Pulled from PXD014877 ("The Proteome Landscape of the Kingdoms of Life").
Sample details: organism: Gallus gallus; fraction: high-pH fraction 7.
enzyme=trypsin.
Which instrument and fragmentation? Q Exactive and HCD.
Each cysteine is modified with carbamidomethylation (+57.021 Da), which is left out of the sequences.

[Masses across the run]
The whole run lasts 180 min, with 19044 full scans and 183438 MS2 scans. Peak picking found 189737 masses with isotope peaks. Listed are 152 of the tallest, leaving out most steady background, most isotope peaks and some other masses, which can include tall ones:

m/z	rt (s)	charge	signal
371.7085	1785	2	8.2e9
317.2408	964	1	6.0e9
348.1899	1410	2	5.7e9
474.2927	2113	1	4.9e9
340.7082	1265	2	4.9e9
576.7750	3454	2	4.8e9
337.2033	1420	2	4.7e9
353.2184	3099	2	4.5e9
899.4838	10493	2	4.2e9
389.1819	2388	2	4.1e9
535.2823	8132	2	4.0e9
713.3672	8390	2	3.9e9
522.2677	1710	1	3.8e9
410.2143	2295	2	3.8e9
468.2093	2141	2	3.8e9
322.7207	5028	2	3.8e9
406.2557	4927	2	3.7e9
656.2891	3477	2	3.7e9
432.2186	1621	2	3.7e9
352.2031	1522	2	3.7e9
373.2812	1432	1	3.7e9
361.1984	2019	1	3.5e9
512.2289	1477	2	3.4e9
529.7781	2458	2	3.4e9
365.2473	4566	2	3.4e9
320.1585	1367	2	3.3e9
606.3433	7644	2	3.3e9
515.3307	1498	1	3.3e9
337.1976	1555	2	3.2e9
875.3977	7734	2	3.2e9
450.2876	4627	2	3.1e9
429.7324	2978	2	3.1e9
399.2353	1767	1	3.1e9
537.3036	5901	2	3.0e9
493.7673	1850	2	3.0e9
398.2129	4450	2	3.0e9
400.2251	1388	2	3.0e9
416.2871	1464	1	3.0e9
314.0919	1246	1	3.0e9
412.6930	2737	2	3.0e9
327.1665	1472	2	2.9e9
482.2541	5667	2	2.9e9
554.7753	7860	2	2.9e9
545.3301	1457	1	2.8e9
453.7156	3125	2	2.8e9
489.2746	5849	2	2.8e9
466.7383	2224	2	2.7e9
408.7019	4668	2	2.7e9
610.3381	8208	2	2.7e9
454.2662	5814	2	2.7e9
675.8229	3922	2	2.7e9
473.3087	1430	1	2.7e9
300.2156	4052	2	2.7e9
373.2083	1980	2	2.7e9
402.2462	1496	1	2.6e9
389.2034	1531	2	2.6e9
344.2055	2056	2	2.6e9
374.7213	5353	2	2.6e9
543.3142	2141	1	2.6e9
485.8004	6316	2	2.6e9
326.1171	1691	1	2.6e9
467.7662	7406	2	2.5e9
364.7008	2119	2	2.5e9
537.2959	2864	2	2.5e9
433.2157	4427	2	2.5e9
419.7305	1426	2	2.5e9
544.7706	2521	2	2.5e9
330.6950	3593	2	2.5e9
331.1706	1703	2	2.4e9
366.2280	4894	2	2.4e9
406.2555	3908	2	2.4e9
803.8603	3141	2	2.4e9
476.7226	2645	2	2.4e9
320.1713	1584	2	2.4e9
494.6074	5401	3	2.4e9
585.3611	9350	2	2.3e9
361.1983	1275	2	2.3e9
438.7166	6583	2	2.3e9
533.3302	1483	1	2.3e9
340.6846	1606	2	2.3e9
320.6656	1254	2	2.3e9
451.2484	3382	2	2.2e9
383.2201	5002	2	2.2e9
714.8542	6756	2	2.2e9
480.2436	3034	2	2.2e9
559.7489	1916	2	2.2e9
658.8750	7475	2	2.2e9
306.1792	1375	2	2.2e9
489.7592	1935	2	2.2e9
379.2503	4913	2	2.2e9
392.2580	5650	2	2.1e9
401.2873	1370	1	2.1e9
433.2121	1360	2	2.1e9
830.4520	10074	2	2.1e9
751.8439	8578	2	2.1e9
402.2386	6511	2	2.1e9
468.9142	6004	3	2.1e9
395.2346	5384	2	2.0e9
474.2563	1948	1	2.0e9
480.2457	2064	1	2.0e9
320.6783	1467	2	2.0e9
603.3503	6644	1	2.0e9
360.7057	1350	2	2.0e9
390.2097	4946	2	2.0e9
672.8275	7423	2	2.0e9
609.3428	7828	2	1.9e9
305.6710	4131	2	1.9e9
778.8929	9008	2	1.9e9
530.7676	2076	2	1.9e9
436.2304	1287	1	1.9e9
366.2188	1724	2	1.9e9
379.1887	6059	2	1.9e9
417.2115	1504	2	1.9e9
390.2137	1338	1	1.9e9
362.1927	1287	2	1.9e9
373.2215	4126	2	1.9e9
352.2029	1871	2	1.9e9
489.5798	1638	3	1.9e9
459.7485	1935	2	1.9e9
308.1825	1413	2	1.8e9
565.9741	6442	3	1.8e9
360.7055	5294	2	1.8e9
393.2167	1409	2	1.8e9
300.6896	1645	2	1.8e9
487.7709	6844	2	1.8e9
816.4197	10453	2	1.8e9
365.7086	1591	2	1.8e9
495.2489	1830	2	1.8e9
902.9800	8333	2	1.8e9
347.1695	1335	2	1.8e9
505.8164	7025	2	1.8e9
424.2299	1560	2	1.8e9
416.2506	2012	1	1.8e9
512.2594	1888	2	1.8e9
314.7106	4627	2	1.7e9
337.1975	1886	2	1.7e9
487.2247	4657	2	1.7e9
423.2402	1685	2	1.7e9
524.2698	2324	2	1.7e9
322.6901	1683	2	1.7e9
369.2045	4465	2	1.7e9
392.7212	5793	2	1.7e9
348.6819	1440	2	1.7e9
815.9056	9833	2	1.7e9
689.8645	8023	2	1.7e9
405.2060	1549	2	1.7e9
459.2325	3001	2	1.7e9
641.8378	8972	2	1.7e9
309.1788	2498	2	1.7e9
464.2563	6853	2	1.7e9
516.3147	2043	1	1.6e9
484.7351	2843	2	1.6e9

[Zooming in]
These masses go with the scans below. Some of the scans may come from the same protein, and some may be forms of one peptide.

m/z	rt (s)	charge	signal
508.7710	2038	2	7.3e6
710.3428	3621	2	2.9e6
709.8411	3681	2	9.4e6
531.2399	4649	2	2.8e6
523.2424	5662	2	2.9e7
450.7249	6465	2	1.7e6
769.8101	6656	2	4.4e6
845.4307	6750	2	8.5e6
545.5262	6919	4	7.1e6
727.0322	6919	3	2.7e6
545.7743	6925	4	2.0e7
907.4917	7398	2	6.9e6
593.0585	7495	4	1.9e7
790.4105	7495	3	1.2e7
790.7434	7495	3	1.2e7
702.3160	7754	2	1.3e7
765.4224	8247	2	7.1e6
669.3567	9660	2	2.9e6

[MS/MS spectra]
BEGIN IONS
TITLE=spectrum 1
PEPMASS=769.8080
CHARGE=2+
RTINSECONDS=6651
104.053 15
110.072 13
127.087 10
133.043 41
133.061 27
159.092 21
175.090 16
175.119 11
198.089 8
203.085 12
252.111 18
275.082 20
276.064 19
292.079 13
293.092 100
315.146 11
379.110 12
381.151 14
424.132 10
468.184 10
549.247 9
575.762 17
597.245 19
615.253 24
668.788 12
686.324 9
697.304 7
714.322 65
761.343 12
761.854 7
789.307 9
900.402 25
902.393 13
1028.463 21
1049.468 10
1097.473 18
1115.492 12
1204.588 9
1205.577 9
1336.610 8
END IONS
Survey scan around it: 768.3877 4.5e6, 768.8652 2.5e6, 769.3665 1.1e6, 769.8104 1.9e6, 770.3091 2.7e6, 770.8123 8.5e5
Call: NHESFVWQSMCN 0.99
From: tRNA (32-2'-O)-methyltransferase regulator THADA (THADA, A8C754)
Labelled peaks: {"imm(M)": 104.05, "imm(H)": 110.07, "imm(C(cam))": 133.04, "y1": 133.06, "imm(W)": 159.09, "b2": 252.11, "y2-H2O": 275.08, "y2-NH3": 276.06, "internal-MC": 292.08, "y2": 293.09, "internal-WQ": 315.15, "internal-SMC": 379.11, "b3": 381.15, "y3": 424.13, "b4": 468.18, "b9-H2O²⁺": 549.25, "b5-H2O": 597.25, "b5": 615.25, "a6": 686.32, "b6": 714.32, "b7": 900.40, "b8": 1028.46, "b9-H2O": 1097.47, "b9": 1115.49}

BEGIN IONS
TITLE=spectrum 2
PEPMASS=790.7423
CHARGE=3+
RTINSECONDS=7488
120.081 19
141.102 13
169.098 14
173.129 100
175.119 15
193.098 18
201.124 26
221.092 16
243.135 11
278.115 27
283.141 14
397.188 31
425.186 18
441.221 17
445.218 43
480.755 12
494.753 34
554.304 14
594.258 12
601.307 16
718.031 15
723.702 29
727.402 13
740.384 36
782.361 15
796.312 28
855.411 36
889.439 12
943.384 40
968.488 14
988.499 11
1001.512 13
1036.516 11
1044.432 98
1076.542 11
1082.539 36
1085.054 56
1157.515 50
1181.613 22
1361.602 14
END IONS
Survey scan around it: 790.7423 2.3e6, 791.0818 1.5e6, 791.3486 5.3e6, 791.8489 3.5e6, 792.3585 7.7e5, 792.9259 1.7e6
Call: SLPANVNHQQVVNIDWIHER with an M+1 precursor 0.99
From: Glutamyl-tRNA(Gln) amidotransferase subunit B, mitochondrial (GATB, A0A8V0XY32)
Labelled peaks: {"a2": 173.13, "y1": 175.12, "b2": 201.12, "internal-PAN": 283.14, "y3": 441.22, "y4": 554.30, "y18³⁺": 723.70, "y5": 740.38, "y6": 855.41, "y7": 968.49, "y18-NH3²⁺": 1076.54, "y8": 1082.54, "y18²⁺": 1085.05, "y9": 1181.61}

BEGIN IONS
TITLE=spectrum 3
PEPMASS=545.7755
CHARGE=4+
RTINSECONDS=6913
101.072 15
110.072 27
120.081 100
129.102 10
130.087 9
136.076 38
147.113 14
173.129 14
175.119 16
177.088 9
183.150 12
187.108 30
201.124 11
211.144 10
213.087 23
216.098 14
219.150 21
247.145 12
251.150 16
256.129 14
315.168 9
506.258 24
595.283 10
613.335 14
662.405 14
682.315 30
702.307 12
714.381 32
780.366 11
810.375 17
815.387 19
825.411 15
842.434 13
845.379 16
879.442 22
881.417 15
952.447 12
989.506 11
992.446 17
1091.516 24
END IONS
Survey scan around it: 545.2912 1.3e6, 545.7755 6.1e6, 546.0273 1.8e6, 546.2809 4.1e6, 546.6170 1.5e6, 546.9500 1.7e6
Call: VFERPSYPDVFQTSEHIK with an M+1 precursor 0.99
From: Paired box 2 (PAX2, A0A8V0ZN96)
Labelled peaks: {"imm(Q)": 101.07, "imm(H)": 110.07, "imm(F)": 120.08, "y1-H2O": 129.10, "y1-NH3": 130.09, "imm(Y)": 136.08, "y1": 147.11, "internal-PD": 213.09, "a2": 219.15, "b2": 247.15, "internal-HI": 251.15, "y5": 613.34, "y6": 714.38, "y7-NH3": 825.41, "y7": 842.43, "b7": 879.44, "y8": 989.51, "b9": 1091.52}

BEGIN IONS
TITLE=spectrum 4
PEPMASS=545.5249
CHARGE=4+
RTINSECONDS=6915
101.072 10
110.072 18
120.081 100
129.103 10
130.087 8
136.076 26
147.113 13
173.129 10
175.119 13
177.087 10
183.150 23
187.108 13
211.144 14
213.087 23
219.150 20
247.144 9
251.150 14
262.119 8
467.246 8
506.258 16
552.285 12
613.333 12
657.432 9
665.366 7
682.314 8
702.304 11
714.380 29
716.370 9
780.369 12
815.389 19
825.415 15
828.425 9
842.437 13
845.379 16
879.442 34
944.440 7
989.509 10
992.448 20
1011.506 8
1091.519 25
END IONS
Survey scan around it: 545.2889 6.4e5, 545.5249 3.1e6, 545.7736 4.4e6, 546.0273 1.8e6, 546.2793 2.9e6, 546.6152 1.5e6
Call: VFERPSYPDVFQTSEHIK 0.99
From: Paired box 2 (PAX2, A0A8V0ZN96)
Labelled peaks: {"imm(Q)": 101.07, "imm(H)": 110.07, "imm(F)": 120.08, "y1-H2O": 129.10, "y1-NH3": 130.09, "imm(Y)": 136.08, "y1": 147.11, "internal-PD": 213.09, "a2": 219.15, "b2": 247.14, "internal-HI": 251.15, "y5": 613.33, "y6": 714.38, "b6": 716.37, "y7-NH3": 825.42, "y7": 842.44, "b7": 879.44, "y8": 989.51, "b9": 1091.52}

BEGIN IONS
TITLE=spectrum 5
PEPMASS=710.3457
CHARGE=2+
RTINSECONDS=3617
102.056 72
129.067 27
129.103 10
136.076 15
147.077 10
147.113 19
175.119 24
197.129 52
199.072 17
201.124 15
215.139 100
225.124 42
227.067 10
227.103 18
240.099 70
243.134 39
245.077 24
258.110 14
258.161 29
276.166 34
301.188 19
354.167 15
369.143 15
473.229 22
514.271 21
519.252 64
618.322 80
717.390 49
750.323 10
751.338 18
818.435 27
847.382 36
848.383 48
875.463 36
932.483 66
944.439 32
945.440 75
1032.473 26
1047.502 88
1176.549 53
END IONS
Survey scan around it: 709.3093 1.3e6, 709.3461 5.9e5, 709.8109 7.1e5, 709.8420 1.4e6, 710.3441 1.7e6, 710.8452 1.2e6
Call: ELEN[Deamidated]GGTVVNETR with an M+1 precursor 0.90
From: Glutamyl-tRNA(Gln) amidotransferase subunit B, mitochondrial (GATB, A0A8V0XY32)
Labelled peaks: {"a1": 102.06, "y1": 175.12, "internal-TV": 201.12, "a2": 215.14, "b2-H2O": 225.12, "internal-EN[Deamidated]-H2O": 227.07, "b2": 243.13, "internal-EN[Deamidated]": 245.08, "y2": 276.17, "b3-H2O": 354.17, "y4": 519.25, "y5": 618.32, "y6": 717.39, "y7": 818.44, "y8": 875.46, "y9": 932.48, "y10": 1047.50, "y11": 1176.55}

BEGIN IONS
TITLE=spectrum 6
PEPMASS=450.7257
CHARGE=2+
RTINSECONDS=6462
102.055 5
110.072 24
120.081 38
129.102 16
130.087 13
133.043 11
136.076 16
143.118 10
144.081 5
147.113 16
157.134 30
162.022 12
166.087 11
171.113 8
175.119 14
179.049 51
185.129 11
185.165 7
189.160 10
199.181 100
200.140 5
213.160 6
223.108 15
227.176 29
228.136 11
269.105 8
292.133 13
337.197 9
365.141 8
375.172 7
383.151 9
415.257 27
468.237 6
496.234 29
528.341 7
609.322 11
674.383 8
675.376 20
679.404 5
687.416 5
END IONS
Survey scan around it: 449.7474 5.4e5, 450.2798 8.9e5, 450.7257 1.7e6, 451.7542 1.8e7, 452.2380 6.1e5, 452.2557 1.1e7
Call: HMNLILC 0.98
From: Small nuclear ribonucleoprotein-associated protein B' (SNRPB, Q9PV94) (or a close relative)
Labelled peaks: {"imm(H)": 110.07, "imm(C(cam))": 133.04, "y1": 179.05, "b2": 269.11, "y2": 292.13, "b3-H2O": 365.14, "b3": 383.15, "a4": 468.24, "b4": 496.23, "b5": 609.32}

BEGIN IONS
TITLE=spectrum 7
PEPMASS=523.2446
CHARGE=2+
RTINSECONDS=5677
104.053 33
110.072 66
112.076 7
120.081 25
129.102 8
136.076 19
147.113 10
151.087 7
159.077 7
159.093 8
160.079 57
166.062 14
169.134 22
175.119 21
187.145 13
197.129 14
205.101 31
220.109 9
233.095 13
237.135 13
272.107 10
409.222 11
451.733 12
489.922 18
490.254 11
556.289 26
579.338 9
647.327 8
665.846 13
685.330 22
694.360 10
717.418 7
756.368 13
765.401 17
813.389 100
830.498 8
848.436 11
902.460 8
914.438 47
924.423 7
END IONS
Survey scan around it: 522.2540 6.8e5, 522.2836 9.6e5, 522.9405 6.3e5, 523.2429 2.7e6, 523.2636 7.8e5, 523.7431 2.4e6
Call: MTGAEFFSR 0.99
From: tRNA (32-2'-O)-methyltransferase regulator THADA (THADA, A8C754)
Labelled peaks: {"imm(M)": 104.05, "imm(F)": 120.08, "internal-TG": 159.08, "y1": 175.12, "a2": 205.10, "b2": 233.10, "b3-H2O": 272.11, "y3": 409.22, "y4": 556.29, "y5": 685.33, "y6": 756.37, "y7": 813.39, "y8": 914.44}

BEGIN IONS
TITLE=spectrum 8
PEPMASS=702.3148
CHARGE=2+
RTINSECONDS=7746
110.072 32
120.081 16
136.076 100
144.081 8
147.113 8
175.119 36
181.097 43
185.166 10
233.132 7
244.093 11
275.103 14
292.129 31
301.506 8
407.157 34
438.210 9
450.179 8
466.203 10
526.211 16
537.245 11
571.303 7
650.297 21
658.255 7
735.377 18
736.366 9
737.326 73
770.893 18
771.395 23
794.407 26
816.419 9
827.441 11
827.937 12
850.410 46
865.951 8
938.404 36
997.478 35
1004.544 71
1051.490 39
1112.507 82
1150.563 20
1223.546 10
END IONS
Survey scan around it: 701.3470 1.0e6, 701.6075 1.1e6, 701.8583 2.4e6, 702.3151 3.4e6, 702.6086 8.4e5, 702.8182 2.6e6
Call: YQDFLSSLCDR 0.99
From: tRNA (32-2'-O)-methyltransferase regulator THADA (THADA, A8C754)
Labelled peaks: {"imm(F)": 120.08, "imm(Y)": 136.08, "y1": 175.12, "internal-QD": 244.09, "b2-NH3": 275.10, "b2": 292.13, "b3": 407.16, "y3": 450.18, "y5": 650.30, "y6": 737.33, "y7": 850.41, "y8": 997.48, "y9": 1112.51, "y10-NH3": 1223.55}

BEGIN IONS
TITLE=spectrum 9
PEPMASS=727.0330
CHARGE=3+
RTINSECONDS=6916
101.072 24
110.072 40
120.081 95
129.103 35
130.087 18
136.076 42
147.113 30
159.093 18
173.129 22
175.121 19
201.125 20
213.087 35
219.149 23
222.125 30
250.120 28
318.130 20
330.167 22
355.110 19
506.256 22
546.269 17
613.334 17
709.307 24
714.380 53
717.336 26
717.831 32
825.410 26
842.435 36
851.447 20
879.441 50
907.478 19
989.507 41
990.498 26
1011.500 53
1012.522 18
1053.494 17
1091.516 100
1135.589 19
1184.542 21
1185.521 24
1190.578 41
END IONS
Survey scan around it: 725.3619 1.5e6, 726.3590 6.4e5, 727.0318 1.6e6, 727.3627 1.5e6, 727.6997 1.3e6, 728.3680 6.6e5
Same neutral mass as scan 4, at another charge and at about the same time. Recurring here: that scan's b7, b9, y1, y5, y6, y7 and y8.
Call: VFERPSYPDVFQTSEHIK 0.90
From: Paired box 2 (PAX2, A0A8V0ZN96)
Labelled peaks: {"imm(Q)": 101.07, "imm(H)": 110.07, "imm(F)": 120.08, "y1-H2O": 129.10, "y1-NH3": 130.09, "imm(Y)": 136.08, "y1": 147.11, "internal-PD": 213.09, "a2": 219.15, "internal-TSE": 318.13, "b9²⁺": 546.27, "y5": 613.33, "y6": 714.38, "y7-NH3": 825.41, "y7": 842.44, "a7": 851.45, "b7": 879.44, "y8": 989.51, "b9": 1091.52, "b10": 1190.58}

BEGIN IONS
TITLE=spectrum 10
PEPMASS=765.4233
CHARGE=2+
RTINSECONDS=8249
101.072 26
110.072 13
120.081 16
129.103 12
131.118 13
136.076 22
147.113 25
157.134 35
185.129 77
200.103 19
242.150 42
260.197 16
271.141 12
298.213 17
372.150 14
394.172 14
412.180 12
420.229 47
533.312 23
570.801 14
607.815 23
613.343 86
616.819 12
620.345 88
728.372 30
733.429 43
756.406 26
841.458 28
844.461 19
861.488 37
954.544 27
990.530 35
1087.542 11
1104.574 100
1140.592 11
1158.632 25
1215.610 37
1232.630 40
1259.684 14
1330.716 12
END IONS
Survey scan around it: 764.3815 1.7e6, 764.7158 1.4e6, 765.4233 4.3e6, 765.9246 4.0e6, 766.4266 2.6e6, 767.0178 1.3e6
Call: LAIQNEQISLCLK 0.99
From: tRNA (32-2'-O)-methyltransferase regulator THADA (THADA, A8C754)
Labelled peaks: {"imm(Q)": 101.07, "y1-H2O": 129.10, "y1": 147.11, "a2": 157.13, "b2": 185.13, "internal-IQ": 242.15, "y2": 260.20, "b3": 298.21, "internal-QNE": 372.15, "y3": 420.23, "y4": 533.31, "y10-H2O²⁺": 607.82, "y10²⁺": 616.82, "y5": 620.35, "y6": 733.43, "y7-NH3": 844.46, "y7": 861.49, "y8": 990.53, "y9-NH3": 1087.54, "y9": 1104.57, "y10-NH3": 1215.61, "y10": 1232.63}

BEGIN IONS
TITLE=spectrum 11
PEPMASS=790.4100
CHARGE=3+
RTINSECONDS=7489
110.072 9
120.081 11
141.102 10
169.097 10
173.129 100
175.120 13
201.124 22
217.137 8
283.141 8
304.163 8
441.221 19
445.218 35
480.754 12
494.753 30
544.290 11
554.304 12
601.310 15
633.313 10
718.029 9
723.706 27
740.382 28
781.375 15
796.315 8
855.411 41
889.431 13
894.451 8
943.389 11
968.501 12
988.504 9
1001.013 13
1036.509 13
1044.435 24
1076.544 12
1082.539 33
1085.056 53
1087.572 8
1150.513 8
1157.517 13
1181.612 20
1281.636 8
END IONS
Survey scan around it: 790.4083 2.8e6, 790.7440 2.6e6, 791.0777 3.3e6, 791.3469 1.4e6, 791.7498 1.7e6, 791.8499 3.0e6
Call: SLPANVNHQQVVNIDWIHER 0.99
From: Glutamyl-tRNA(Gln) amidotransferase subunit B, mitochondrial (GATB, A0A8V0XY32)
Labelled peaks: {"imm(H)": 110.07, "internal-PA-CO": 141.10, "internal-PA": 169.10, "a2": 173.13, "y1": 175.12, "b2": 201.12, "internal-PAN": 283.14, "y2": 304.16, "y3": 441.22, "y4": 554.30, "internal-PANVNH": 633.31, "y18³⁺": 723.71, "y5": 740.38, "y6": 855.41, "y14²⁺": 894.45, "y7": 968.50, "y16²⁺": 1001.01, "y17²⁺": 1036.51, "y18-NH3²⁺": 1076.54, "y8": 1082.54, "y18²⁺": 1085.06, "y9": 1181.61}
Another precursor seems to contribute: GYGFITFSDSECAK [z=2] - y7 796.32, y8 943.39, y9 1044.44, y10 1157.52

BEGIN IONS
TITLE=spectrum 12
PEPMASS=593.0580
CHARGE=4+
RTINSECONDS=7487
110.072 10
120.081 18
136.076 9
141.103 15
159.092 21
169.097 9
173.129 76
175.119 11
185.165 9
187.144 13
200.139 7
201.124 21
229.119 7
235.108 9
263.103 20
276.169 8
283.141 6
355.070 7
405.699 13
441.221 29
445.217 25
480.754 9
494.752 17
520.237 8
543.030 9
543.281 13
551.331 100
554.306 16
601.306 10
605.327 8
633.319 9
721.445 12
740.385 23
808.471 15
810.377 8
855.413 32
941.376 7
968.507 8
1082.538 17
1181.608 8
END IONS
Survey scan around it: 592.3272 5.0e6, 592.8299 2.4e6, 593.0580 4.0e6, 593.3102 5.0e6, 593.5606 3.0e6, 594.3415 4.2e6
Same neutral mass as scan 11, in a different charge state and at about the same time. Shared peaks include that scan's b2, y1, y3, y4, y5, y6, y8 and y9.
Call: SLPANVNHQQVVNIDWIHER 0.90
From: Glutamyl-tRNA(Gln) amidotransferase subunit B, mitochondrial (GATB, A0A8V0XY32)
Labelled peaks: {"imm(H)": 110.07, "internal-PA-CO": 141.10, "imm(W)": 159.09, "internal-PA": 169.10, "a2": 173.13, "y1": 175.12, "b2": 201.12, "internal-ID": 229.12, "internal-PAN": 283.14, "y3": 441.22, "y18⁴⁺": 543.03, "y18⁴⁺ isotope": 543.28, "y4": 554.31, "y5": 740.39, "y6": 855.41, "y8": 1082.54, "y9": 1181.61}

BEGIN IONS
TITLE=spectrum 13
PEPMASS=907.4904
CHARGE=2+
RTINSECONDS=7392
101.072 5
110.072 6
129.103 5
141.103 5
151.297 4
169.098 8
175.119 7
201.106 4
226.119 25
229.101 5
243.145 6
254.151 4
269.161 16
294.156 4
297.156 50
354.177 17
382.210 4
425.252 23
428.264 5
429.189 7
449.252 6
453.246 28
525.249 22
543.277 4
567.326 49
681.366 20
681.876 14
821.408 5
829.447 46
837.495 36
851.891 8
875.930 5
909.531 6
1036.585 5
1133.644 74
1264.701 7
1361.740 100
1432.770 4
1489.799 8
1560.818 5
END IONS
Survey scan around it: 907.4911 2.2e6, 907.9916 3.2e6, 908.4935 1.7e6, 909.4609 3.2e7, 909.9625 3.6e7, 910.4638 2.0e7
Call: GVPAGAPMPQAPAGLAGPVR 0.99
From: Small nuclear ribonucleoprotein-associated protein B' (SNRPB, Q9PV94)
Labelled peaks: {"imm(Q)": 101.07, "a2": 129.10, "internal-PA-CO": 141.10, "internal-PA": 169.10, "y1": 175.12, "internal-PM-CO": 201.11, "internal-PQ": 226.12, "internal-PM": 229.10, "b3": 254.15, "internal-PQA": 297.16, "b5": 382.21, "a6": 425.25, "y4": 428.26, "b6": 453.25, "internal-PMPQA": 525.25, "y12²⁺": 567.33, "y14²⁺": 681.37, "y18²⁺": 829.45, "y9": 837.50, "y11": 1036.59, "y12": 1133.64, "y14": 1361.74, "y15": 1432.77, "y16": 1489.80, "y17": 1560.82}

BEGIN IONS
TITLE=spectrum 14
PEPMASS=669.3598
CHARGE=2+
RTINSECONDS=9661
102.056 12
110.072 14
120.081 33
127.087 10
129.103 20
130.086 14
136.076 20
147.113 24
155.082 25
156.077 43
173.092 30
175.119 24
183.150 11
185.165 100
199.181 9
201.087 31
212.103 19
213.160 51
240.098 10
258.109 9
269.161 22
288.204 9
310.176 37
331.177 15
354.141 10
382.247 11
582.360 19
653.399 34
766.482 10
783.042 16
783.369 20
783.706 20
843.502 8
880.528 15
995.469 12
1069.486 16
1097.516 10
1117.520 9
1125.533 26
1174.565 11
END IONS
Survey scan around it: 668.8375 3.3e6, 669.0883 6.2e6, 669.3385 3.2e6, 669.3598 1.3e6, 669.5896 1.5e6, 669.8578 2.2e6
Call: AEEQNLASLLLH 0.99
From: tRNA (32-2'-O)-methyltransferase regulator THADA (THADA, A8C754)
Labelled peaks: {"imm(E)": 102.06, "imm(H)": 110.07, "y1": 156.08, "a2": 173.09, "b2": 201.09, "y2": 269.16, "y3": 382.25, "y5": 582.36, "y6": 653.40, "y7": 766.48, "y8": 880.53}

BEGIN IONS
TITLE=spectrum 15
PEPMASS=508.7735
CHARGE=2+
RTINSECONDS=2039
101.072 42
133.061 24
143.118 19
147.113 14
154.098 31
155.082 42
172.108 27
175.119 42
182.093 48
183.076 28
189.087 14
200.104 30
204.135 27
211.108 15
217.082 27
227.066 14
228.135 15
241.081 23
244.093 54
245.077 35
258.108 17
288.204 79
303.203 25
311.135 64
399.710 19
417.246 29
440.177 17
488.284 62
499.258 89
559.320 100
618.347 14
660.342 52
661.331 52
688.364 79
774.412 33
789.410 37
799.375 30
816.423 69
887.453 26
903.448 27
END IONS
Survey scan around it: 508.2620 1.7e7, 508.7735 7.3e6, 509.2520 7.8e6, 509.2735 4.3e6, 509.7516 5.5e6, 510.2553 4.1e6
Call: LNGNSEVVGK 0.90
From: tRNA (32-2'-O)-methyltransferase regulator THADA (THADA, A8C754)
Labelled peaks: {"y1": 147.11, "y2": 204.14, "b2-NH3": 211.11, "b2": 228.14, "y3": 303.20, "y6": 618.35, "y8": 789.41, "y9": 903.45}

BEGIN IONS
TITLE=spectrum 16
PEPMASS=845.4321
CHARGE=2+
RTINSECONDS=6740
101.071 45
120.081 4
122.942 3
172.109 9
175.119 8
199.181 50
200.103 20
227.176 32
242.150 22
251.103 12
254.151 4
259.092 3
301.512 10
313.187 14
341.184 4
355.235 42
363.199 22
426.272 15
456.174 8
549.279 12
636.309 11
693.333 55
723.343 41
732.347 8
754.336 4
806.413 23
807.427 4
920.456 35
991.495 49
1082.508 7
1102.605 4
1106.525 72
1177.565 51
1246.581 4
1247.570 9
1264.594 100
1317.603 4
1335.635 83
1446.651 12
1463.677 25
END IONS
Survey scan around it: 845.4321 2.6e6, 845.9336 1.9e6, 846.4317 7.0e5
Call: ILQASADANLGSWSTR 0.99
From: tRNA (32-2'-O)-methyltransferase regulator THADA (THADA, A8C754)
Labelled peaks: {"imm(Q)": 101.07, "internal-QA-CO": 172.11, "y1": 175.12, "a2": 199.18, "internal-QA": 200.10, "b2": 227.18, "internal-LQ": 242.15, "internal-LQA": 313.19, "b3": 355.24, "y3": 363.20, "b4": 426.27, "y4": 549.28, "y5": 636.31, "y6": 693.33, "y14-H2O²⁺": 723.34, "y14²⁺": 732.35, "y7": 806.41, "y8": 920.46, "y9": 991.50, "y10": 1106.53, "y11": 1177.57, "y12-H2O": 1246.58, "y12-NH3": 1247.57, "y12": 1264.59, "y13": 1335.64, "y14-NH3": 1446.65, "y14": 1463.68}

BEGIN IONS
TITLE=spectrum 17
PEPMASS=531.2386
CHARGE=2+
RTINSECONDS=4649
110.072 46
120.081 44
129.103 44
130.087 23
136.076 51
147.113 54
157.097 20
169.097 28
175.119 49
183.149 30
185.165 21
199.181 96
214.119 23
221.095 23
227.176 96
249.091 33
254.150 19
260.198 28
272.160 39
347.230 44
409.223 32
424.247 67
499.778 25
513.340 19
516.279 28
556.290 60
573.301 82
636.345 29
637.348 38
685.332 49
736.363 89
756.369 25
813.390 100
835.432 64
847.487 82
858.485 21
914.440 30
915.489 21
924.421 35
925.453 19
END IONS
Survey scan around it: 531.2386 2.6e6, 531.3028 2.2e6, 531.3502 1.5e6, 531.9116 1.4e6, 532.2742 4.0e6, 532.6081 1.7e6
Compared with scan 7, this peptide measures about 15.99 Da heavier. The peaks in common include that scan's y1, y3, y4, y5, y6, y7 and y8. Shifted by that mass: scan 7's b2 to 249.09.
Call: M[Oxidation]TGAEFFSR 0.99
From: tRNA (32-2'-O)-methyltransferase regulator THADA (THADA, A8C754)
Labelled peaks: {"imm(F)": 120.08, "y1": 175.12, "a2": 221.10, "b2": 249.09, "y3": 409.22, "y4": 556.29, "y5": 685.33, "y6": 756.37, "y7": 813.39, "y8": 914.44}

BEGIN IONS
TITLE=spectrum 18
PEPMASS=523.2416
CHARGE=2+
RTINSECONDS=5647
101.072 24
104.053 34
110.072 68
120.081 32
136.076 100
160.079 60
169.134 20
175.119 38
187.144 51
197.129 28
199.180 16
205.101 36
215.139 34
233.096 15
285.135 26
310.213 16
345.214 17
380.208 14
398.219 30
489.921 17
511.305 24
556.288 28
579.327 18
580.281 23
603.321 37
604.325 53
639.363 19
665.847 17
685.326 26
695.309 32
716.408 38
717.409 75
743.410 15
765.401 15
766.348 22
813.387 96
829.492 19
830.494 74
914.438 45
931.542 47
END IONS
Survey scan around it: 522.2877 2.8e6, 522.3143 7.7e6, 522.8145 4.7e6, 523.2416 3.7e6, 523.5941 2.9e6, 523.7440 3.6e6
The same precursor as scan 7. Shared peaks include that scan's b2, y1, y4, y5, y7 and y8.
Call: MTGAEFFSR 0.99
From: tRNA (32-2'-O)-methyltransferase regulator THADA (THADA, A8C754)
Labelled peaks: {"imm(M)": 104.05, "imm(F)": 120.08, "y1": 175.12, "a2": 205.10, "b2": 233.10, "y4": 556.29, "y5": 685.33, "y7": 813.39, "y8": 914.44}

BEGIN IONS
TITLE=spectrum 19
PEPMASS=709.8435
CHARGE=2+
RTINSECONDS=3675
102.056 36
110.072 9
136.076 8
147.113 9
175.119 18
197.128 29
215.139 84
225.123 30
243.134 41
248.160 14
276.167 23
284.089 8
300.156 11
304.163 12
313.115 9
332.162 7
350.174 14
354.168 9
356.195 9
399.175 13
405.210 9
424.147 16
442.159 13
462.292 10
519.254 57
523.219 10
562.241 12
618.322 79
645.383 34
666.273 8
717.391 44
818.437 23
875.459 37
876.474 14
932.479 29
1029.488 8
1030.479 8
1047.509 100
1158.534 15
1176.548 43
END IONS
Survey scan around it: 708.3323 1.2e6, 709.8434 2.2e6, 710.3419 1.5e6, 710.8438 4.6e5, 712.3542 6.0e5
Call: ELEN[Deamidated]GGTVVNETR 0.90
From: Glutamyl-tRNA(Gln) amidotransferase subunit B, mitochondrial (GATB, A0A8V0XY32)
Labelled peaks: {"a1": 102.06, "y1": 175.12, "a2": 215.14, "b2-H2O": 225.12, "b2": 243.13, "y2": 276.17, "b3-H2O": 354.17, "y3": 405.21, "y4": 519.25, "y5": 618.32, "y6": 717.39, "y7": 818.44, "y8": 875.46, "y9": 932.48, "y10-NH3": 1030.48, "y10": 1047.51, "y11-H2O": 1158.53, "y11": 1176.55}

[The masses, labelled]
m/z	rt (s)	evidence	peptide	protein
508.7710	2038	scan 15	LNGNSEVVGK	THADA
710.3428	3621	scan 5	ELEN[Deamidated]GGTVVNETR with an M+1 precursor	GATB
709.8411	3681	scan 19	ELEN[Deamidated]GGTVVNETR	GATB
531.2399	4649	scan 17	M[Oxidation]TGAEFFSR	THADA
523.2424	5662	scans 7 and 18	MTGAEFFSR	THADA
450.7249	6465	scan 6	HMNLILC	SNRPB (or a close relative)
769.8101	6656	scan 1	NHESFVWQSMCN	THADA
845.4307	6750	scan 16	ILQASADANLGSWSTR	THADA
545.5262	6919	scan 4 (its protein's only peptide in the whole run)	VFERPSYPDVFQTSEHIK	PAX2 (rests on one peptide)
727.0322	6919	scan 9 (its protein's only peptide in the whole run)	VFERPSYPDVFQTSEHIK	PAX2 (rests on one peptide)
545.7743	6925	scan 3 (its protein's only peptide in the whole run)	VFERPSYPDVFQTSEHIK with an M+1 precursor	PAX2 (rests on one peptide)
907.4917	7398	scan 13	GVPAGAPMPQAPAGLAGPVR	SNRPB
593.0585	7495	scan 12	SLPANVNHQQVVNIDWIHER	GATB
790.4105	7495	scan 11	SLPANVNHQQVVNIDWIHER	GATB
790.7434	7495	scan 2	SLPANVNHQQVVNIDWIHER with an M+1 precursor	GATB
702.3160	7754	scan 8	YQDFLSSLCDR	THADA
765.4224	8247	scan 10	LAIQNEQISLCLK	THADA
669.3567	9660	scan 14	AEEQNLASLLLH	THADA

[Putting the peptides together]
- Scans 1, 7, 8, 10, 14, 15, 16, 17 and 18: 7 peptides of tRNA (32-2'-O)-methyltransferase regulator THADA (THADA, A8C754). These scans cover residues 31-42, 220-231, 384-393, 569-584, 721-731, 1272-1280 and 1900-1912 of its 1930 residues.
- Scans 2, 5, 11, 12 and 19: 2 peptides of Glutamyl-tRNA(Gln) amidotransferase subunit B, mitochondrial (GATB, A0A8V0XY32). These scans cover residues 289-301 and 340-359 of its 544 residues.
- Scans 6 and 13: 2 peptides of Small nuclear ribonucleoprotein-associated protein B' (SNRPB, Q9PV94). These scans cover residues 37-43 and 113-132 of its 240 residues. 1 of the peptides could also come from a close relative.